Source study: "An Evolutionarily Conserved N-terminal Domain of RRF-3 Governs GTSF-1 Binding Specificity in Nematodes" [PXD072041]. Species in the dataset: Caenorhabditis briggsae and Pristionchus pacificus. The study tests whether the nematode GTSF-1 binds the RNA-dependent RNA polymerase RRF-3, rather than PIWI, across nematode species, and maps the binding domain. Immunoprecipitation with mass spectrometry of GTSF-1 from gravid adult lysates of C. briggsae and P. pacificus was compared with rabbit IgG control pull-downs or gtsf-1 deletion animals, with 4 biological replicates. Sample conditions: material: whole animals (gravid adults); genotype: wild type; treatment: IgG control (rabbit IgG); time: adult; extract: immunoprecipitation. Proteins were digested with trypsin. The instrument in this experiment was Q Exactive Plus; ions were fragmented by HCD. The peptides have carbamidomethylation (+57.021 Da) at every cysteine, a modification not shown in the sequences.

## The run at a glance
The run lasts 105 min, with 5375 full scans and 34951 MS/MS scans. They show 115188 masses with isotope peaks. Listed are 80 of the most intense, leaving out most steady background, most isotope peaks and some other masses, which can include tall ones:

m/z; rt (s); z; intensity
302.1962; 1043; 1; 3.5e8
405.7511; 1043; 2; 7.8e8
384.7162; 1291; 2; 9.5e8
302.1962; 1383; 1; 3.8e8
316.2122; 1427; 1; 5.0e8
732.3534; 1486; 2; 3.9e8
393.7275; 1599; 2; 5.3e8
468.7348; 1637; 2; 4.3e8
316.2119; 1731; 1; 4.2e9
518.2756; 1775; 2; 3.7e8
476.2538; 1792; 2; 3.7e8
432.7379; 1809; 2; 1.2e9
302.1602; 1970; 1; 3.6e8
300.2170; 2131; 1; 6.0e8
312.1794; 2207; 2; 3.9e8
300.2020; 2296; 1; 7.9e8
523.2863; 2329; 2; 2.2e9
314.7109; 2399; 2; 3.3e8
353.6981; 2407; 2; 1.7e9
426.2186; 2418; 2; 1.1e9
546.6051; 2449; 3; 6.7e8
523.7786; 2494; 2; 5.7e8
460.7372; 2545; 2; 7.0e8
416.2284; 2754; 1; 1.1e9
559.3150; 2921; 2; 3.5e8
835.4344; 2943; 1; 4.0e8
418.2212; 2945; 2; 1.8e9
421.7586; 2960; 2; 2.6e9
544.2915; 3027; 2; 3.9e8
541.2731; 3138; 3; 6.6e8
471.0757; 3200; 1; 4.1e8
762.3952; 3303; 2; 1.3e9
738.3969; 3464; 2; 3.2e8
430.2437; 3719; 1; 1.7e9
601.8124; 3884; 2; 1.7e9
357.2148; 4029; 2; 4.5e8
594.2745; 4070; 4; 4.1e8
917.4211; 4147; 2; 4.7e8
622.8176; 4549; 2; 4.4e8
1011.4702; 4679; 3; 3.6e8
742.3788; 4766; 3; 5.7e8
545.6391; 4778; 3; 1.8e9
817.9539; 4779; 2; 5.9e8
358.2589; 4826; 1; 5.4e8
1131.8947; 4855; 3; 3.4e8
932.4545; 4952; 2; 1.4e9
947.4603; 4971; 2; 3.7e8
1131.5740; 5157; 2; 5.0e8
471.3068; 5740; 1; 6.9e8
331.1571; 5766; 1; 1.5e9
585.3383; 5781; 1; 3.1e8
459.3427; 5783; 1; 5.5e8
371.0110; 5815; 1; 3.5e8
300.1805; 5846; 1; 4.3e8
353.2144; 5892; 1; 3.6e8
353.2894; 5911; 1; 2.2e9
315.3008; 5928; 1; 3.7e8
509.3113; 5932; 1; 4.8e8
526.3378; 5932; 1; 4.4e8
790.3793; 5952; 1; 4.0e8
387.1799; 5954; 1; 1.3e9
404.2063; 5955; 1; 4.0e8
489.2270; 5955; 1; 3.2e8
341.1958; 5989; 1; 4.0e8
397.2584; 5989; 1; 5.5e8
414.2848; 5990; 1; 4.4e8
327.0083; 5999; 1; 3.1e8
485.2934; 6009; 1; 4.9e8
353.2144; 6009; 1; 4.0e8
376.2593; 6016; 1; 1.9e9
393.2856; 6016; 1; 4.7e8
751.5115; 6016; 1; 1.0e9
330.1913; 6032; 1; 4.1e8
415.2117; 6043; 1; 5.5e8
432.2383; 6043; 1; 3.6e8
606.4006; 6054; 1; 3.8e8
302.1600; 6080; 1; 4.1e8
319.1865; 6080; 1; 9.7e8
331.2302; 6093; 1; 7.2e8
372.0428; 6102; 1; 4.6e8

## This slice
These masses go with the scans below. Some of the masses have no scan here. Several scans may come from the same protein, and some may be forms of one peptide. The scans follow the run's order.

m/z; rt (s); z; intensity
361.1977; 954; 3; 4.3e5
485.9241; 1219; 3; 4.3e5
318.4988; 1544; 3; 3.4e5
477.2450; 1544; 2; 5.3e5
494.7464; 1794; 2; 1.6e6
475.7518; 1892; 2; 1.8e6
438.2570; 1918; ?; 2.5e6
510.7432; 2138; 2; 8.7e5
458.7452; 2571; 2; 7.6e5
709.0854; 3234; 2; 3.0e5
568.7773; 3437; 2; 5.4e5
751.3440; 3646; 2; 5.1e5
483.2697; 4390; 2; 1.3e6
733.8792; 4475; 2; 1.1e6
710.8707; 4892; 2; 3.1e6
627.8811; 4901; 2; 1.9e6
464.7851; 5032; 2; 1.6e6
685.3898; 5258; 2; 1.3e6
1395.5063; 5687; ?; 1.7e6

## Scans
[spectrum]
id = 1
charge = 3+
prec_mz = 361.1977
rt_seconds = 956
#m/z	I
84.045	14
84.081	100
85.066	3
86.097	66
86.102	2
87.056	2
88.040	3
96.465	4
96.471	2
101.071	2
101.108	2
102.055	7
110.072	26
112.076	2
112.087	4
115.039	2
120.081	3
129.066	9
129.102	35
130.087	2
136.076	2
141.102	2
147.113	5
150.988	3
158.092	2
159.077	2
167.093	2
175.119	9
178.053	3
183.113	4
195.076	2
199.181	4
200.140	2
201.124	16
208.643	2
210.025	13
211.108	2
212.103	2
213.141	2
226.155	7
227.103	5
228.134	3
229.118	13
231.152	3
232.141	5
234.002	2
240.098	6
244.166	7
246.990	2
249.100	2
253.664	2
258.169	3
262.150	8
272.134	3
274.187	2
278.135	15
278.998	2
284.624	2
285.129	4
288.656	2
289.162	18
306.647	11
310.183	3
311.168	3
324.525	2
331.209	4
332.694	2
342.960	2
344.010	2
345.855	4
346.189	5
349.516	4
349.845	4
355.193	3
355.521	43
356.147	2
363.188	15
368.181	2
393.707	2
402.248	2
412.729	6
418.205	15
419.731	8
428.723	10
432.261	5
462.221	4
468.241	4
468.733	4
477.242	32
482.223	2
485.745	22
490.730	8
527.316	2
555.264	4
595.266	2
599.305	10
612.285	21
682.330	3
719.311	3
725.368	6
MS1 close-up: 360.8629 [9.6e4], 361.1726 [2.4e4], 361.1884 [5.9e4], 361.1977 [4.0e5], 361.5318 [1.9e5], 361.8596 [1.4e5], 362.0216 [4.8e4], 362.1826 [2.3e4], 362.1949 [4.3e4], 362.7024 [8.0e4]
Rank 1: KDLIGHENR, confident, 99%
Peaks accounted for: imm. E-H2O (84.045) | imm. K-NH3 (84.081) | imm. L/I (86.097) | imm. N (87.056) | imm. D (88.040) | a1+ (101.108) | imm. E (102.055) | imm. H (110.072) | imm. R-NH3 (112.087) | y1-NH3+ (158.092) | y1+ (175.119) | DL-CO internal (201.124) | b2-NH3+ (227.103) | DL internal (229.118) | y2-NH3+ (272.134) | y4++ (278.135) | y2+ (289.162) | y5++ (306.647) | b6++ (332.694) | parent-H2O+++ (355.193) | parent-NH3+++ (355.521) | y6++ (363.188) | y3+ (418.205) | y7++ (419.731) | y8-H2O++ (468.241) | y8-NH3++ (468.733) | y8++ (477.242) | b5+ (527.316) | y4+ (555.264) | y5+ (612.285) | y6+ (725.368)

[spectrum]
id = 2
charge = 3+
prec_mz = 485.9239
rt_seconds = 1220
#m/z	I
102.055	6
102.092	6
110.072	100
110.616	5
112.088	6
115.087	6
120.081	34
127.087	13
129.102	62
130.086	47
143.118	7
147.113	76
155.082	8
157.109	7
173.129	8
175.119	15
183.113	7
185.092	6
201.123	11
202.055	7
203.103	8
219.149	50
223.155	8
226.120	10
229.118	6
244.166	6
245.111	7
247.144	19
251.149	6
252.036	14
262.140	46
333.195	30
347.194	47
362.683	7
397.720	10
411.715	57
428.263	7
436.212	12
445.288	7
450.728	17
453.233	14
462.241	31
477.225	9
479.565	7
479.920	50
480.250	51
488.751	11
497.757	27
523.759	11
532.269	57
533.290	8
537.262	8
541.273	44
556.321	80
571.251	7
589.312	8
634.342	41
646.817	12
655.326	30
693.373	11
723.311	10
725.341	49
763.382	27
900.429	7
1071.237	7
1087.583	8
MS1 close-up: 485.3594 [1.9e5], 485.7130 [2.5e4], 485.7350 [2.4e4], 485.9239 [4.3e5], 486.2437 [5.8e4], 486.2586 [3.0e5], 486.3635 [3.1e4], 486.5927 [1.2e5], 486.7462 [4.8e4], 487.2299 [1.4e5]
Rank 1: RLTGQHETASIDK, confident, 99%
Peaks accounted for: imm. E (102.055) | imm. H (110.072) | imm. R-NH3 (112.088) | b2-NH3++ (127.087) | y1-H2O+ (129.102) | y1-NH3+ (130.086) | y1+ (147.113) | SI-CO internal (173.129) | SI-H2O internal (183.113) | SI internal (201.123) | ID internal (229.118) | y2-NH3+ (245.111) | y2+ (262.140) | b6++ (347.194) | b7++ (411.715) | b4+ (428.263) | y8++ (450.728) | b8-H2O++ (453.233) | b8++ (462.241) | parent-H2O+++ (479.920) | parent-NH3+++ (480.250) | b9-H2O++ (488.751) | b9++ (497.757) | b10-H2O++ (532.269) | y5+ (533.290) | b10++ (541.273) | b5+ (556.321) | y6+ (634.342) | b12-NH3++ (646.817) | b12++ (655.326) | b6+ (693.373) | y7+ (763.382)

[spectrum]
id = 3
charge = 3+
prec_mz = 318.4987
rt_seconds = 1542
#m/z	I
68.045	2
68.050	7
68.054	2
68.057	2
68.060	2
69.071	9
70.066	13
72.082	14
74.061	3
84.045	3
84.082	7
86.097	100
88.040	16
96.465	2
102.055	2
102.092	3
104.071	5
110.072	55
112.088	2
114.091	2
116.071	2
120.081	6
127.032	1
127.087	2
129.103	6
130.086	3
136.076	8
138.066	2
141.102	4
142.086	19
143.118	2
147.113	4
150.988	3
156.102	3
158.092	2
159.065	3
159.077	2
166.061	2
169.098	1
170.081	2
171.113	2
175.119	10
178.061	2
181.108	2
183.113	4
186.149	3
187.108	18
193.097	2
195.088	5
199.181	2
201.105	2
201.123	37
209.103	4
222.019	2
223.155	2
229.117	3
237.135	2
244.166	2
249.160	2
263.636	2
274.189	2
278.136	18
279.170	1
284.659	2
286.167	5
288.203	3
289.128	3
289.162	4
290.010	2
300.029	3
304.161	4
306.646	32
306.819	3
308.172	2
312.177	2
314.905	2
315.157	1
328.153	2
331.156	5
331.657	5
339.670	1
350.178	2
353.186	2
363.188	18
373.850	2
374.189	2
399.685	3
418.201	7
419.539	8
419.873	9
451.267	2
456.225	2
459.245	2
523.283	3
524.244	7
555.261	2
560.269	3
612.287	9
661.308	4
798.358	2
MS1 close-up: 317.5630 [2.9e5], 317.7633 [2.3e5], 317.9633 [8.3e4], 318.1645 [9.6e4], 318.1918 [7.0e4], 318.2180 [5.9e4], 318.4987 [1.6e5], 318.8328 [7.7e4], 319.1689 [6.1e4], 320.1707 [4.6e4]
Compared with scan 1, this peptide measures about 128.10 Da lighter. Shared peaks include that scan's y1+, y2+, y3+, y4+, y4++, y5+, y5++ and y6++.
Rank 1: DLIGHENR, confident, 99%
Peaks accounted for: imm. E-H2O (84.045) | imm. L/I (86.097) | a1+ (88.040) | imm. E (102.055) | imm. H (110.072) | imm. R-NH3 (112.088) | IG-CO internal (143.118) | y1-NH3+ (158.092) | IG internal (171.113) | y1+ (175.119) | GH internal (195.088) | a2+ (201.123) | b2+ (229.117) | y4++ (278.136) | y2+ (289.162) | y5++ (306.646) | IGH internal (308.172) | y6++ (363.188) | y3+ (418.201) | y4+ (555.261) | y5+ (612.287)

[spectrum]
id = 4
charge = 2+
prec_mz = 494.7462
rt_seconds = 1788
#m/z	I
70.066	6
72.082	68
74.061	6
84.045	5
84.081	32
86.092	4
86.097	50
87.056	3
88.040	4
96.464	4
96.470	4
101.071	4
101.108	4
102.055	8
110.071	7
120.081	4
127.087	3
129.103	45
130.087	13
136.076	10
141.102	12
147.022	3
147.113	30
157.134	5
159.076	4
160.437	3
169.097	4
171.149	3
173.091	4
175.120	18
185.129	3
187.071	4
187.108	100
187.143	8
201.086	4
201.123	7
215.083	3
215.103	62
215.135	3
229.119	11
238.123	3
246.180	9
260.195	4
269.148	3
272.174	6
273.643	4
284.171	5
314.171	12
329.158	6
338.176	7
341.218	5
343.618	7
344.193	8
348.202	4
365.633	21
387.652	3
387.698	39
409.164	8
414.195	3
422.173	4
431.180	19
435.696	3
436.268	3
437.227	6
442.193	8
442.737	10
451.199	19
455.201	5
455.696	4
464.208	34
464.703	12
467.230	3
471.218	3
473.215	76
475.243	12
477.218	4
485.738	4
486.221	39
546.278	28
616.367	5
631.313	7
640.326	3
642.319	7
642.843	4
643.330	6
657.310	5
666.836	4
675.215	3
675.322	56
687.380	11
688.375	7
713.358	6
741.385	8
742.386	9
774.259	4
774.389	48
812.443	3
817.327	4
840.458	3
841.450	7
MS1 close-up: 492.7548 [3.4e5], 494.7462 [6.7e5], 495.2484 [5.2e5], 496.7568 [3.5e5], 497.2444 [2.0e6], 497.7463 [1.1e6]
Rank 1: DVVEAHYR, probable, 95%
Peaks accounted for: imm. V (72.082) | imm. E-H2O (84.045) | a1+ (88.040) | imm. E (102.055) | imm. H (110.071) | imm. Y (136.076) | EA-CO internal (173.091) | y1+ (175.120) | a2+ (187.108) | EA internal (201.086) | VE-CO internal (201.123) | b2+ (215.103) | VE internal (229.119) | y4++ (273.643) | b3+ (314.171) | y5-H2O++ (329.158) | y6++ (387.698) | y3+ (475.243) | parent-H2O++ (485.738) | y4+ (546.278) | y5-H2O+ (657.310) | y5+ (675.322) | y6+ (774.389)

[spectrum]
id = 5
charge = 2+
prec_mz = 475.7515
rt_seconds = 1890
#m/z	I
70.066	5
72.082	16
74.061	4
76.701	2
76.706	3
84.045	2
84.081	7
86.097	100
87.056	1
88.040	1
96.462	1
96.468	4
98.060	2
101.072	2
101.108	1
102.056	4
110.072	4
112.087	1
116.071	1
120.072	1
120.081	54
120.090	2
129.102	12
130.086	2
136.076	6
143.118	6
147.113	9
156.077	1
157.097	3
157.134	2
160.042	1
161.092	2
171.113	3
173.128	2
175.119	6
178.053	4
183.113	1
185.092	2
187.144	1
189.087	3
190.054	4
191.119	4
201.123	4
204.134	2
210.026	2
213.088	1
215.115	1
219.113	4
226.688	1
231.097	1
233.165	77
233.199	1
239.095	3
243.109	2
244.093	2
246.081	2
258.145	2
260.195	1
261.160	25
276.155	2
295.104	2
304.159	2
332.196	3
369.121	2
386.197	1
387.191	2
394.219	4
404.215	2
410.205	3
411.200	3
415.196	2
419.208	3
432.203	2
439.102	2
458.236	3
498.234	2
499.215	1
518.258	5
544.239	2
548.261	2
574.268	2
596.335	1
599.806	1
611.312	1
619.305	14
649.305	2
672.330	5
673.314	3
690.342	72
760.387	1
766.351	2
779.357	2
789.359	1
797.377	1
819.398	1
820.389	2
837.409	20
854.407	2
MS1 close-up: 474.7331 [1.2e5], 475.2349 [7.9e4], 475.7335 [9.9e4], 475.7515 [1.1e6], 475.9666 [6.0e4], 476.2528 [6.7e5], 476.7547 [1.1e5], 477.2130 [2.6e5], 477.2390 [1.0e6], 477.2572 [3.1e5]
Rank 1: LFATNQEK, confident, 99%
Peaks accounted for: imm. T (74.061) | imm. E-H2O (84.045) | imm. K-NH3 (84.081) | imm. L/I (86.097) | imm. N (87.056) | imm. Q (101.072) | imm. K (101.108) | imm. E (102.056) | imm. F (120.081) | y1-H2O+ (129.102) | y1-NH3+ (130.086) | y1+ (147.113) | FA-CO internal (191.119) | NQ-CO internal (215.115) | FA internal (219.113) | a2+ (233.165) | NQ internal (243.109) | y2-H2O+ (258.145) | b2+ (261.160) | y2+ (276.155) | b3+ (332.196) | y3-NH3+ (387.191) | y3+ (404.215) | y7-H2O++ (410.205) | ATNQ internal (415.196) | y7++ (419.208) | y4+ (518.258) | y5+ (619.305) | y6-H2O+ (672.330) | y6-NH3+ (673.314) | y6+ (690.342) | y7-H2O+ (819.398) | y7-NH3+ (820.389) | y7+ (837.409)

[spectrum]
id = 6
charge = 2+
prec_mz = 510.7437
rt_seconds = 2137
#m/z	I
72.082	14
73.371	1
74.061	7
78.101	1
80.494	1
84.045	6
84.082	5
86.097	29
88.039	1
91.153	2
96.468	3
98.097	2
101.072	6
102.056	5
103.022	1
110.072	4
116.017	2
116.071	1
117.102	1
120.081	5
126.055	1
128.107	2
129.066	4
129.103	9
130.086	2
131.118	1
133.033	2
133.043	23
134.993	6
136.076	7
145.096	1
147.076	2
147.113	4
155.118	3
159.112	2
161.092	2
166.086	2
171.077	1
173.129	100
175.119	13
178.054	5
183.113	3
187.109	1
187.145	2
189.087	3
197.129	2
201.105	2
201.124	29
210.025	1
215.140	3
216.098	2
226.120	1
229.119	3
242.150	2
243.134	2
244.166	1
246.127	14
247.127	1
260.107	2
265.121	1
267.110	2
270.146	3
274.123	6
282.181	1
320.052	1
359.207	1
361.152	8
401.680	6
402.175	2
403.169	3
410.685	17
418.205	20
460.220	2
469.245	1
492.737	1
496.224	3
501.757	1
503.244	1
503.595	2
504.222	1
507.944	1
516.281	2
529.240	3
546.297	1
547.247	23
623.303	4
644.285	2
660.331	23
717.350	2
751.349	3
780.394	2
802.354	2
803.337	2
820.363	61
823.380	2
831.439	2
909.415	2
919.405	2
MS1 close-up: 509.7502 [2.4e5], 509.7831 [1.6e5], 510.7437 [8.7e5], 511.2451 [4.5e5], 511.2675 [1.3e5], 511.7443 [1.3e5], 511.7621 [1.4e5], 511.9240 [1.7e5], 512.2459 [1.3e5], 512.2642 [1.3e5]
Rank 1: TVCLEGADR, confident, 99%
Peaks accounted for: imm. V (72.082) | a1+ (74.061) | imm. E-H2O (84.045) | imm. L/I (86.097) | imm. D (88.039) | GA-CO internal (101.072) | imm. E (102.056) | GA internal (129.066) | imm. C(cam) (133.043) | a2+ (173.129) | y1+ (175.119) | b2-H2O+ (183.113) | b2+ (201.124) | LE-CO internal (215.140) | LE internal (243.134) | CL-CO internal (246.127) | VC internal (260.107) | y5-H2O++ (265.121) | CL internal (274.123) | b3+ (361.152) | y7-H2O++ (401.680) | y7-NH3++ (402.175) | y7++ (410.685) | y4+ (418.205) | y8++ (460.220) | y5-H2O+ (529.240) | y5+ (547.247) | y6+ (660.331) | y7-H2O+ (802.354) | y7-NH3+ (803.337) | y7+ (820.363)

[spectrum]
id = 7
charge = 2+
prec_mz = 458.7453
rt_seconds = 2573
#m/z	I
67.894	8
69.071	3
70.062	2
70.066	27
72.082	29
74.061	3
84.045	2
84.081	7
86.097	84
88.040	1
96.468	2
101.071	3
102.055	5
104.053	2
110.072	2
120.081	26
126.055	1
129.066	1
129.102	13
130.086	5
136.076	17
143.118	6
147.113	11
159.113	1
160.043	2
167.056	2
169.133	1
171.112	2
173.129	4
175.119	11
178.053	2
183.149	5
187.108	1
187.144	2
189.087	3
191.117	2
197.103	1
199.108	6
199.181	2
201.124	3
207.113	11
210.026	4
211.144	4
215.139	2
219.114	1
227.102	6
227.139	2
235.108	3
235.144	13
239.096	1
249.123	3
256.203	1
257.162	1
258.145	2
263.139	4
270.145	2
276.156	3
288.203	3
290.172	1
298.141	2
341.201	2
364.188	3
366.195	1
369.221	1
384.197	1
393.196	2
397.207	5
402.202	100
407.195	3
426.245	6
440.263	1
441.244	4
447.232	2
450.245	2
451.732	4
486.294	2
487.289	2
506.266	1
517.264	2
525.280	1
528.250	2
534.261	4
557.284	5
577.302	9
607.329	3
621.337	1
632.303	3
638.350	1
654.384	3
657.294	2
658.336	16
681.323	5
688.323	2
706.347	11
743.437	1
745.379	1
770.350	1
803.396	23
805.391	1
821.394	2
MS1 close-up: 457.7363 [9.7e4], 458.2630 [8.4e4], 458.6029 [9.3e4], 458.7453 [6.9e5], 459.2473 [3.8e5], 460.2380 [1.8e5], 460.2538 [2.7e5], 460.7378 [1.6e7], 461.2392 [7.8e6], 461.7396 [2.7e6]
Rank 1: IPEAVMEK, confident, 99%
Peaks accounted for: imm. P (70.066) | imm. V (72.082) | imm. E-H2O (84.045) | imm. K-NH3 (84.081) | imm. L/I (86.097) | imm. E (102.055) | imm. M (104.053) | y1-H2O+ (129.102) | y1-NH3+ (130.086) | AV-CO internal (143.118) | y1+ (147.113) | AV internal (171.112) | a2+ (183.149) | PE-CO internal (199.108) | b2+ (211.144) | PE internal (227.102) | y2-H2O+ (258.145) | y2+ (276.156) | PEA internal (298.141) | y7-H2O++ (393.196) | PEAV internal (397.207) | y7++ (402.202) | y3+ (407.195) | y4+ (506.266) | PEAVM internal (528.250) | y5+ (577.302) | PEAVME internal (657.294) | y6-H2O+ (688.323) | y6+ (706.347) | y7+ (803.396)

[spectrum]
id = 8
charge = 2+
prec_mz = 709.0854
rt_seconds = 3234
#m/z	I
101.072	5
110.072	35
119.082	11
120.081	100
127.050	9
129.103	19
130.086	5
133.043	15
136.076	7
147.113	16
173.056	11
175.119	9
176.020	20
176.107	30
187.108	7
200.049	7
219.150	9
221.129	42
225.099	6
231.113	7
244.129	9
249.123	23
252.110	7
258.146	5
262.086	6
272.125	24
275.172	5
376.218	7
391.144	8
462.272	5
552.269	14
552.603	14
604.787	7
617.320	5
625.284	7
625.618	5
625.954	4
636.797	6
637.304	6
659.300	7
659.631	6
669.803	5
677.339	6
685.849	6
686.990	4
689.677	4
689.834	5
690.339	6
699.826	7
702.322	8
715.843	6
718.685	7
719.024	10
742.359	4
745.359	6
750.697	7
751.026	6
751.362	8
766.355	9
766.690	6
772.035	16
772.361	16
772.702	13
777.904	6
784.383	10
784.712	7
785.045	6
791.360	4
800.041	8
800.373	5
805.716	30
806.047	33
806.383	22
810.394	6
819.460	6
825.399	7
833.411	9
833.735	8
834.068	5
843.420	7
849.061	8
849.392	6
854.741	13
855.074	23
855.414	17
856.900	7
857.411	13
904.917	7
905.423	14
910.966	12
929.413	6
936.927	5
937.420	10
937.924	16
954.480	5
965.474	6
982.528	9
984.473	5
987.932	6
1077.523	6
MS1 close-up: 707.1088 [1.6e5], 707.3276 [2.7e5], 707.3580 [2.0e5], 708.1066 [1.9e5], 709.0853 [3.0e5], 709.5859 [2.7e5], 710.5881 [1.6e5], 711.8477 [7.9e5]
Rank 1: not identified

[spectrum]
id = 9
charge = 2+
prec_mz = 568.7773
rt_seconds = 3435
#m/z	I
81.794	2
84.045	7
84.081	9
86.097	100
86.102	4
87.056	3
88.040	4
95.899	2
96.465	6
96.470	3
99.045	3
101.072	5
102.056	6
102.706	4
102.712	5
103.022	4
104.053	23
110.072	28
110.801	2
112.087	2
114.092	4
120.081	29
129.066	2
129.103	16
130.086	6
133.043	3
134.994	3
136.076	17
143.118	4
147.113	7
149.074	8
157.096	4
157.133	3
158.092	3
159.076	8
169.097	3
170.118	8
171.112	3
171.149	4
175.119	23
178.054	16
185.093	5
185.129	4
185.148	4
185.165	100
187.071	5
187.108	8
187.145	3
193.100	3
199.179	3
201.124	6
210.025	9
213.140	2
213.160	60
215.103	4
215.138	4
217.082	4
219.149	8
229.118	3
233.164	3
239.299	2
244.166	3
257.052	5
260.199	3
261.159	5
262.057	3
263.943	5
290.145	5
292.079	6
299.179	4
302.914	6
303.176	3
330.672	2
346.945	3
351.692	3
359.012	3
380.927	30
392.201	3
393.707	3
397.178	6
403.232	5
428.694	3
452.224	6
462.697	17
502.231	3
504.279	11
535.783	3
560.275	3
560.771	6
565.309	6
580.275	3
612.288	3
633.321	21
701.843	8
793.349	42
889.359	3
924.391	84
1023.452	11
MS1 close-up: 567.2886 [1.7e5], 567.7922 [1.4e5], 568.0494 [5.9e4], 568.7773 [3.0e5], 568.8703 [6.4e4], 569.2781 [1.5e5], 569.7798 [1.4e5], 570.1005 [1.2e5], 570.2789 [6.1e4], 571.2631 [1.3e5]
Rank 1: LVMCETLDR, confident, 99%
Peaks accounted for: imm. E-H2O (84.045) | imm. L/I (86.097) | imm. D (88.040) | imm. E (102.056) | imm. M (104.053) | imm. R-NH3 (112.087) | imm. C(cam) (133.043) | y1-NH3+ (158.092) | y1+ (175.119) | a2+ (185.165) | TL-CO internal (187.145) | LD-CO internal (201.124) | b2+ (213.160) | TL internal (215.138) | LD internal (229.118) | y2+ (290.145) | MC internal (292.079) | y6++ (397.178) | y3+ (403.232) | y7++ (462.697) | y4+ (504.279) | y5+ (633.321) | y6+ (793.349) | y7+ (924.391) | y8+ (1023.452)

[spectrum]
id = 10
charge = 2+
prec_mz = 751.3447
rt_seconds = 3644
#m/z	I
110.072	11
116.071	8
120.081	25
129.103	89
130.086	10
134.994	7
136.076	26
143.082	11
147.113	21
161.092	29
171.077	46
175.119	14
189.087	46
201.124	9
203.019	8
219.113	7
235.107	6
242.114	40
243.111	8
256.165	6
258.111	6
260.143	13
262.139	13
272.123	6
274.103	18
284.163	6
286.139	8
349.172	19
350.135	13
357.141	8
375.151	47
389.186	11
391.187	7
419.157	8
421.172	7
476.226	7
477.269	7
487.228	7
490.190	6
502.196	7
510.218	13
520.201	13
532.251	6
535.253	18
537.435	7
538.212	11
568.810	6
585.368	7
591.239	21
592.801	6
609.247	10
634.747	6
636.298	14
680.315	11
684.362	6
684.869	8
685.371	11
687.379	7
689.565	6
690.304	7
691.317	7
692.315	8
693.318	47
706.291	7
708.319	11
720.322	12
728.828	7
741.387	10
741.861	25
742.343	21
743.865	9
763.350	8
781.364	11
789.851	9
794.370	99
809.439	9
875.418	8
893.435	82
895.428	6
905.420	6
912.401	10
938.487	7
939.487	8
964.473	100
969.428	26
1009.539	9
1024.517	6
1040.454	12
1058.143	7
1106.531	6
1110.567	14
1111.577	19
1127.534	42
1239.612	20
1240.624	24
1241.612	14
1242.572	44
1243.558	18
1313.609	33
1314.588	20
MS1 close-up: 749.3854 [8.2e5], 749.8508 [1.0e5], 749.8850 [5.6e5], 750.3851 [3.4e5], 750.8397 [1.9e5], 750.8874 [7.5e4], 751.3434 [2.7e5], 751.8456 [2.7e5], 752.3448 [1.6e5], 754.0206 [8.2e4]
Rank 1: TSADYAVTGTWSDK, confident, 99%
Peaks accounted for: y1-H2O+ (129.103) | y1-NH3+ (130.086) | imm. Y (136.076) | y1+ (147.113) | a2+ (161.092) | b2-H2O+ (171.077) | b2+ (189.087) | VT internal (201.124) | YA internal (235.107) | b3-H2O+ (242.114) | y2+ (262.139) | SAD internal (274.103) | y3+ (349.172) | ADY internal (350.135) | b4-H2O+ (357.141) | b4+ (375.151) | ADYA internal (421.172) | TWSD internal (490.190) | a5+ (510.218) | b5-H2O+ (520.201) | y4+ (535.253) | b5+ (538.212) | b6-H2O+ (591.239) | b6+ (609.247) | y5+ (636.298) | b7-H2O+ (690.304) | y6+ (693.318) | b7+ (708.319) | parent-H2O++ (742.343) | y7+ (794.370) | y8-H2O+ (875.418) | y8+ (893.435) | y9+ (964.473) | y10+ (1127.534) | y11+ (1242.572) | y12+ (1313.609)

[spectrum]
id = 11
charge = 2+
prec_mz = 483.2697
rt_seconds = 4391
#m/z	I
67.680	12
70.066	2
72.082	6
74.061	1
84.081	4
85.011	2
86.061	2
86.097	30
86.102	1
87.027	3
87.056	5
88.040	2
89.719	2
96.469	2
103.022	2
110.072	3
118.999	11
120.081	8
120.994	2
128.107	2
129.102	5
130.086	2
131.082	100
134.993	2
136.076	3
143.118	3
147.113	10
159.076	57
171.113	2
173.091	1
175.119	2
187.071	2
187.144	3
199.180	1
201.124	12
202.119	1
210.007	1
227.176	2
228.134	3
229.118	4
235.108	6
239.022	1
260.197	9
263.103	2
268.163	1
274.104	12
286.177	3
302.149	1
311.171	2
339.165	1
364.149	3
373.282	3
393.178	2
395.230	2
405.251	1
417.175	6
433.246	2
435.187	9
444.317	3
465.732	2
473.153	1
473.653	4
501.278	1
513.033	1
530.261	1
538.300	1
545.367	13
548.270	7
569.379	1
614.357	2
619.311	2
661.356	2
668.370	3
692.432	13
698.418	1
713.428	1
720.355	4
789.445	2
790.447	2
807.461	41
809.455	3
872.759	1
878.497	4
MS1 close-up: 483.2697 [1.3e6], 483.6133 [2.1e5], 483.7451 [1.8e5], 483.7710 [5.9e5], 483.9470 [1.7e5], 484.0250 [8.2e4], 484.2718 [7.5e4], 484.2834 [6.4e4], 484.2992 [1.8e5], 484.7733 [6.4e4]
Rank 1: SADFTAIIK, confident, 99%
Peaks accounted for: imm. T (74.061) | imm. K-NH3 (84.081) | imm. L/I (86.097) | imm. D (88.040) | imm. F (120.081) | y1-H2O+ (129.102) | y1-NH3+ (130.086) | a2+ (131.082) | y1+ (147.113) | b2+ (159.076) | TA internal (173.091) | AD internal (187.071) | II-CO internal (199.180) | II internal (227.176) | DF-CO internal (235.108) | y2+ (260.197) | DF internal (263.103) | b3+ (274.104) | TAI internal (286.177) | DFT internal (364.149) | y3+ (373.282) | y7-H2O++ (395.230) | FTAI internal (433.246) | ADFT internal (435.187) | y4+ (444.317) | y5+ (545.367) | y6+ (692.432) | y7-H2O+ (789.445) | y7+ (807.461) | y8+ (878.497)

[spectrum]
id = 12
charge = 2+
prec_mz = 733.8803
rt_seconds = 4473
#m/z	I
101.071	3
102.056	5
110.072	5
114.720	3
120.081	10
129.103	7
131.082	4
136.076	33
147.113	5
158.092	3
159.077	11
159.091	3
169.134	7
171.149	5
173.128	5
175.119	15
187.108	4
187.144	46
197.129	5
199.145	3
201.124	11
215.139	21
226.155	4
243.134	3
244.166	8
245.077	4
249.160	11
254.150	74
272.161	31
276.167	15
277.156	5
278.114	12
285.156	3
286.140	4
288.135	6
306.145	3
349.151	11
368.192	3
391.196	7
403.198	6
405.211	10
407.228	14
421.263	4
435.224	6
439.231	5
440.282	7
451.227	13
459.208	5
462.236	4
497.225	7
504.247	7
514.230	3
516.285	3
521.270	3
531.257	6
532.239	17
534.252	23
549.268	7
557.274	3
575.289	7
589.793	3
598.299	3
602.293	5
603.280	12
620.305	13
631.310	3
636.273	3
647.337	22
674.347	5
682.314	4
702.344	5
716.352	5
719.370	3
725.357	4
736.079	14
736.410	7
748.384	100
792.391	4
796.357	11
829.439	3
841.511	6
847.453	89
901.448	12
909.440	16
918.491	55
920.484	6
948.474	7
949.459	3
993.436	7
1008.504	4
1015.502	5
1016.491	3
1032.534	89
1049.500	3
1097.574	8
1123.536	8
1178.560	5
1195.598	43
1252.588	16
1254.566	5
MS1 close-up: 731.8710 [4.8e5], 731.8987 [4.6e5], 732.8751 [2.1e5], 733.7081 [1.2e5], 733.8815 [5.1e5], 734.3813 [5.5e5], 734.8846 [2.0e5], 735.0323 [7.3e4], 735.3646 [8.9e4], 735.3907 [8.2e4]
Rank 1: ASLYNAVTLEETR, confident, 99%
Peaks accounted for: imm. E (102.056) | a2+ (131.082) | imm. Y (136.076) | y1-NH3+ (158.092) | b2+ (159.077) | SL-CO internal (173.128) | y1+ (175.119) | TL-CO internal (187.144) | TL-H2O internal (197.129) | SL internal (201.124) | TL internal (215.139) | LE internal (243.134) | a3+ (244.166) | LY-CO internal (249.160) | b3-H2O+ (254.150) | b3+ (272.161) | y2+ (276.167) | LY internal (277.156) | YN internal (278.114) | NAV internal (285.156) | YNA internal (349.151) | LYN internal (391.196) | y3+ (405.211) | a4+ (407.228) | b4+ (435.224) | LYNA internal (462.236) | a5+ (521.270) | b5-H2O+ (531.257) | b5-NH3+ (532.239) | y4+ (534.252) | b5+ (549.268) | y10-NH3++ (589.793) | y10++ (598.299) | b6-H2O+ (602.293) | b6-NH3+ (603.280) | b6+ (620.305) | y5+ (647.337) | b7-NH3+ (702.344) | b7+ (719.370) | y6+ (748.384) | y7-H2O+ (829.439) | y7+ (847.453) | y8+ (918.491) | y9-NH3+ (1015.502) | y9+ (1032.534) | y10-NH3+ (1178.560) | y10+ (1195.598)

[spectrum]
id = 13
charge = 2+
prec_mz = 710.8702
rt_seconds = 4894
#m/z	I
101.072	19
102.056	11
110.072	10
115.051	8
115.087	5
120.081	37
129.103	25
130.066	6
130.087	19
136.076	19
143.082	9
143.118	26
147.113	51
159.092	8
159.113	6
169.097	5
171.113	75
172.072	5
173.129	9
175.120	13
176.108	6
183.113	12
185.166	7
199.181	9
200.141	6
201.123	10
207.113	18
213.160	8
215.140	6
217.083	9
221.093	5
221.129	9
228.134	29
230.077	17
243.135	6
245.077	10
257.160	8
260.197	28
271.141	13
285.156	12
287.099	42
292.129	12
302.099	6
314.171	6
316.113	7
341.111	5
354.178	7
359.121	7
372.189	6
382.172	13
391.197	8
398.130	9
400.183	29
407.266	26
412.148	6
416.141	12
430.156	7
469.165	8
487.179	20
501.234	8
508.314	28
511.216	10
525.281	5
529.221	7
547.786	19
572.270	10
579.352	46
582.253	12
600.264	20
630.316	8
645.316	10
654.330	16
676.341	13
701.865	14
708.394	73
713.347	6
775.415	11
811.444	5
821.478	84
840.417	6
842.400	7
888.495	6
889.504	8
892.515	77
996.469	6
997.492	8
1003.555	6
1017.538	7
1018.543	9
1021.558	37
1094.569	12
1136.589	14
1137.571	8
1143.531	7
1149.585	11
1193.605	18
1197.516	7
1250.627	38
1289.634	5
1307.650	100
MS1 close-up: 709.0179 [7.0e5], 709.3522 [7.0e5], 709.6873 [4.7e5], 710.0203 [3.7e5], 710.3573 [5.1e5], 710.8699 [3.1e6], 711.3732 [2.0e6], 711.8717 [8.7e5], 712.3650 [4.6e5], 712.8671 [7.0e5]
Rank 1: IGGGDEALEATFLK, confident, 99%
Peaks accounted for: imm. E (102.056) | GG internal (115.051) | imm. F (120.081) | y1-H2O+ (129.103) | y1-NH3+ (130.087) | a2+ (143.118) | y1+ (147.113) | b2+ (171.113) | GGG internal (172.072) | a3+ (200.141) | LE-CO internal (215.140) | DE-CO internal (217.083) | b3+ (228.134) | GGD internal (230.077) | LE internal (243.135) | DE internal (245.077) | a4+ (257.160) | y2+ (260.197) | b4+ (285.156) | GGGD internal (287.099) | GDE internal (302.099) | EAL internal (314.171) | DEA internal (316.113) | GGDE internal (359.121) | a5+ (372.189) | b5-H2O+ (382.172) | b5+ (400.183) | y3+ (407.266) | a6+ (501.234) | y4+ (508.314) | b6-H2O+ (511.216) | b6+ (529.221) | a7+ (572.270) | y5+ (579.352) | b7-H2O+ (582.253) | b7+ (600.264) | y13++ (654.330) | parent-H2O++ (701.865) | y6+ (708.394) | b8+ (713.347) | y7+ (821.478) | y8+ (892.515) | b11-H2O+ (996.469) | y9-H2O+ (1003.555) | y9+ (1021.558) | y10+ (1136.589) | b12-H2O+ (1143.531) | y11+ (1193.605) | y12+ (1250.627) | y13-H2O+ (1289.634) | y13+ (1307.650)

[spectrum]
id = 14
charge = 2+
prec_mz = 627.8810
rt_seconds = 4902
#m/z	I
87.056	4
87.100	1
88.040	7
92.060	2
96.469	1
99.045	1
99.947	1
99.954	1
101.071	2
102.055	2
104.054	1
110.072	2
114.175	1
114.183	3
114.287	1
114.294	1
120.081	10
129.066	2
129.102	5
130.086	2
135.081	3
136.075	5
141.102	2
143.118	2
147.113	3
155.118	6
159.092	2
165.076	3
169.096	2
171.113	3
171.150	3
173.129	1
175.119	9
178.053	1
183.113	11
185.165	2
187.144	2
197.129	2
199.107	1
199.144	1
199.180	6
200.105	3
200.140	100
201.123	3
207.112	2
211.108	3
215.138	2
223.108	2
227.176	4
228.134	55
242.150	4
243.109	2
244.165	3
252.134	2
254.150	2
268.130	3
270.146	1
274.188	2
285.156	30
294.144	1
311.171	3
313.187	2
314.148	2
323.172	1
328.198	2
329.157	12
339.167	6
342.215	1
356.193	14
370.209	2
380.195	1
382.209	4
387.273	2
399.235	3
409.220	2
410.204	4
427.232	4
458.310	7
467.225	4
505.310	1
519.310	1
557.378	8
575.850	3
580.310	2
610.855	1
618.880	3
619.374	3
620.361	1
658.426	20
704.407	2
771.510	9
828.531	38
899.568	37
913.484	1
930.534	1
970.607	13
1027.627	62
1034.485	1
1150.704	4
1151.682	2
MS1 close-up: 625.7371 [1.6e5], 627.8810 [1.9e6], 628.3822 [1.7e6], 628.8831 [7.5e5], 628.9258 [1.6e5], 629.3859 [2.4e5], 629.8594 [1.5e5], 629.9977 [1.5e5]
Rank 1: NLGAAGLTVALVR, confident, 99%
Peaks accounted for: a1+ (87.056) | GA-CO internal (101.071) | GA internal (129.066) | LG-CO internal (143.118) | LG internal (171.113) | TV-CO internal (173.129) | y1+ (175.119) | TV-H2O internal (183.113) | LT-CO internal (187.144) | LT-H2O internal (197.129) | GAA internal (200.105) | a2+ (200.140) | TV internal (201.123) | b2-NH3+ (211.108) | LT internal (215.138) | b2+ (228.134) | LGA internal (242.150) | b3-NH3+ (268.130) | y2+ (274.188) | b3+ (285.156) | LGAA internal (313.187) | a4+ (328.198) | b4-NH3+ (339.167) | b4+ (356.193) | y3+ (387.273) | a5+ (399.235) | b5-H2O+ (409.220) | b5-NH3+ (410.204) | b5+ (427.232) | y4+ (458.310) | b6-NH3+ (467.225) | y11-H2O++ (505.310) | y5+ (557.378) | b7-NH3+ (580.310) | parent-H2O++ (618.880) | y6+ (658.426) | y7+ (771.510) | y8+ (828.531) | y9+ (899.568) | y10+ (970.607) | y11+ (1027.627)

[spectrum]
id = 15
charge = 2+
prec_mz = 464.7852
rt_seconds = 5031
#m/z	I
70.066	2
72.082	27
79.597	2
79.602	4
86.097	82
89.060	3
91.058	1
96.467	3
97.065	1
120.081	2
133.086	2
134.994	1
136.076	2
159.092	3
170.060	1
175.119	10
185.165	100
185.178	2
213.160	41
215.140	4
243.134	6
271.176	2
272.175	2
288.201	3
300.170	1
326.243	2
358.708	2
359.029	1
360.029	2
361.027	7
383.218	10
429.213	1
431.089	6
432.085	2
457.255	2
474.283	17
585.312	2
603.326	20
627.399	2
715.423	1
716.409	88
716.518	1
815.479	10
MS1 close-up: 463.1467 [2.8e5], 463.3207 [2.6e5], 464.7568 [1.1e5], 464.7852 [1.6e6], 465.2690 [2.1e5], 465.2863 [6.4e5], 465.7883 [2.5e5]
Rank 1: LVLEWIR, confident, 99%
Peaks accounted for: imm. V (72.082) | imm. L/I (86.097) | imm. W (159.092) | y1+ (175.119) | a2+ (185.165) | b2+ (213.160) | LE-CO internal (215.140) | LE internal (243.134) | y2-NH3+ (271.176) | WI-CO internal (272.175) | y2+ (288.201) | WI internal (300.170) | b3+ (326.243) | y5++ (358.708) | LEW internal (429.213) | y3-NH3+ (457.255) | y3+ (474.283) | y4-H2O+ (585.312) | y4+ (603.326) | y5+ (716.409) | y6+ (815.479)

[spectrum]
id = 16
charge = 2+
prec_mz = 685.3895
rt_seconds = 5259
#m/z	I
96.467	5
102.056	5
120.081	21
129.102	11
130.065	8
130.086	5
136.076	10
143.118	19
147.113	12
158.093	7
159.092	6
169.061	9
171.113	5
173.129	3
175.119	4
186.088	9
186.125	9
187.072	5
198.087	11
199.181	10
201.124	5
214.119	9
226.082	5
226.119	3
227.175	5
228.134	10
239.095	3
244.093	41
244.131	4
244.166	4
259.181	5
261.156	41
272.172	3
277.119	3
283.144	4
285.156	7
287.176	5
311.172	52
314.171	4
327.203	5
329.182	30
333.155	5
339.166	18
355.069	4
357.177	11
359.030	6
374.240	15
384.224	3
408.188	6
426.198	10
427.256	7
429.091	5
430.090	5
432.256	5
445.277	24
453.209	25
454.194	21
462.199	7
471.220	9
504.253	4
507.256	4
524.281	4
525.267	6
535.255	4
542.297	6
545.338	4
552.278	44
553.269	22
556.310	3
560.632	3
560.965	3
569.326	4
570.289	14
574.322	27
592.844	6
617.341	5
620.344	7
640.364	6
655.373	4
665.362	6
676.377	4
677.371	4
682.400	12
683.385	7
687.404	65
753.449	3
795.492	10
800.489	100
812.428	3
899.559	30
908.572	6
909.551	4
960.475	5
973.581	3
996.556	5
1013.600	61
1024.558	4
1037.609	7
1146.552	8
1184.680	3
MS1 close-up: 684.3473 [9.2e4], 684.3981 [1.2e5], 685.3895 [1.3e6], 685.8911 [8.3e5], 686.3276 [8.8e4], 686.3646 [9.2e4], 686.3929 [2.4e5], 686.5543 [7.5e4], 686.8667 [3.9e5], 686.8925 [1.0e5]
Rank 1: EGGINVILEAINK, confident, 99%
Peaks accounted for: a1+ (102.056) | y1-H2O+ (129.102) | y1-NH3+ (130.086) | GI-CO internal (143.118) | y1+ (147.113) | b2-H2O+ (169.061) | GI internal (171.113) | NV-CO internal (186.125) | b2+ (187.072) | IL-CO internal (199.181) | NV internal (214.119) | b3-H2O+ (226.082) | IL internal (227.175) | IN internal (228.134) | b3+ (244.093) | y2-NH3+ (244.131) | y2+ (261.156) | GIN internal (285.156) | LEA internal (314.171) | INV internal (327.203) | a4+ (329.182) | b4-H2O+ (339.166) | b4+ (357.177) | y3+ (374.240) | GINV internal (384.224) | ILEA internal (427.256) | y4+ (445.277) | b5-H2O+ (453.209) | b5-NH3+ (454.194) | b5+ (471.220) | a6+ (542.297) | b6-H2O+ (552.278) | y5-H2O+ (556.310) | b6+ (570.289) | y5+ (574.322) | b7-H2O+ (665.362) | parent-H2O++ (676.377) | y6+ (687.404) | y7+ (800.489) | y8+ (899.559) | y9+ (1013.600)

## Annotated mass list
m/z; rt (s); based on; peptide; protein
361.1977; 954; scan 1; KDLIGHENR; Phosphoserine aminotransferase (A0A454XWM2)
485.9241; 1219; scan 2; RLTGQHETASIDK; Glutamine synthetase (A0A2A6BY06)
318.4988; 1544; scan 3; DLIGHENR; Phosphoserine aminotransferase (A0A454XWM2)
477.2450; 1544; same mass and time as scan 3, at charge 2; DLIGHENR; Phosphoserine aminotransferase (A0A454XWM2)
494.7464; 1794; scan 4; DVVEAHYR; Glutamine synthetase (A0A2A6BY06)
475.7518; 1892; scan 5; LFATNQEK; Phosphoserine aminotransferase (A0A454XWM2)
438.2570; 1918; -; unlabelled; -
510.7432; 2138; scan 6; TVCLEGADR; Glutamine synthetase (A0A2A6BY06)
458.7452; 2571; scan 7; IPEAVMEK; Phosphoserine aminotransferase (A0A454XWM2)
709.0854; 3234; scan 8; unlabelled; -
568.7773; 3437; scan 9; LVMCETLDR; Glutamine synthetase (A0A2A6BY06)
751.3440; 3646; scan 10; TSADYAVTGTWSDK; Phosphoserine aminotransferase (A0A454XWM2)
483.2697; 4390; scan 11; SADFTAIIK; Phosphoserine aminotransferase (A0A454XWM2)
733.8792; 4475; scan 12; ASLYNAVTLEETR; Phosphoserine aminotransferase (A0A454XWM2)
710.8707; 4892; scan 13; IGGGDEALEATFLK; Phosphoserine aminotransferase (A0A454XWM2)
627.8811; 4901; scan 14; NLGAAGLTVALVR; Phosphoserine aminotransferase (A0A454XWM2)
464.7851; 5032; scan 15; LVLEWIR; Phosphoserine aminotransferase (A0A454XWM2)
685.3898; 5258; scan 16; EGGINVILEAINK; Glutamine synthetase (A0A2A6BY06)
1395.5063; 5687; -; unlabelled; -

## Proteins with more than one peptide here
- Scans 1, 3, 5, 7, 10, 11, 12, 13, 14 and 15: 10 peptides of Phosphoserine aminotransferase (WBGene00090652, A0A454XWM2, Pristionchus pacificus). These scans cover residues 15-22, 44-52, 93-106, 198-219, 250-256, 264-271, 304-317 and 338-350 of its 365 residues.
- Scans 2, 4, 6, 9 and 16: 5 peptides of Glutamine synthetase (WBGene00101160, A0A2A6BY06, Pristionchus pacificus). These scans cover residues 255-263, 333-340, 423-435, 458-470 and 517-525 of its 541 residues.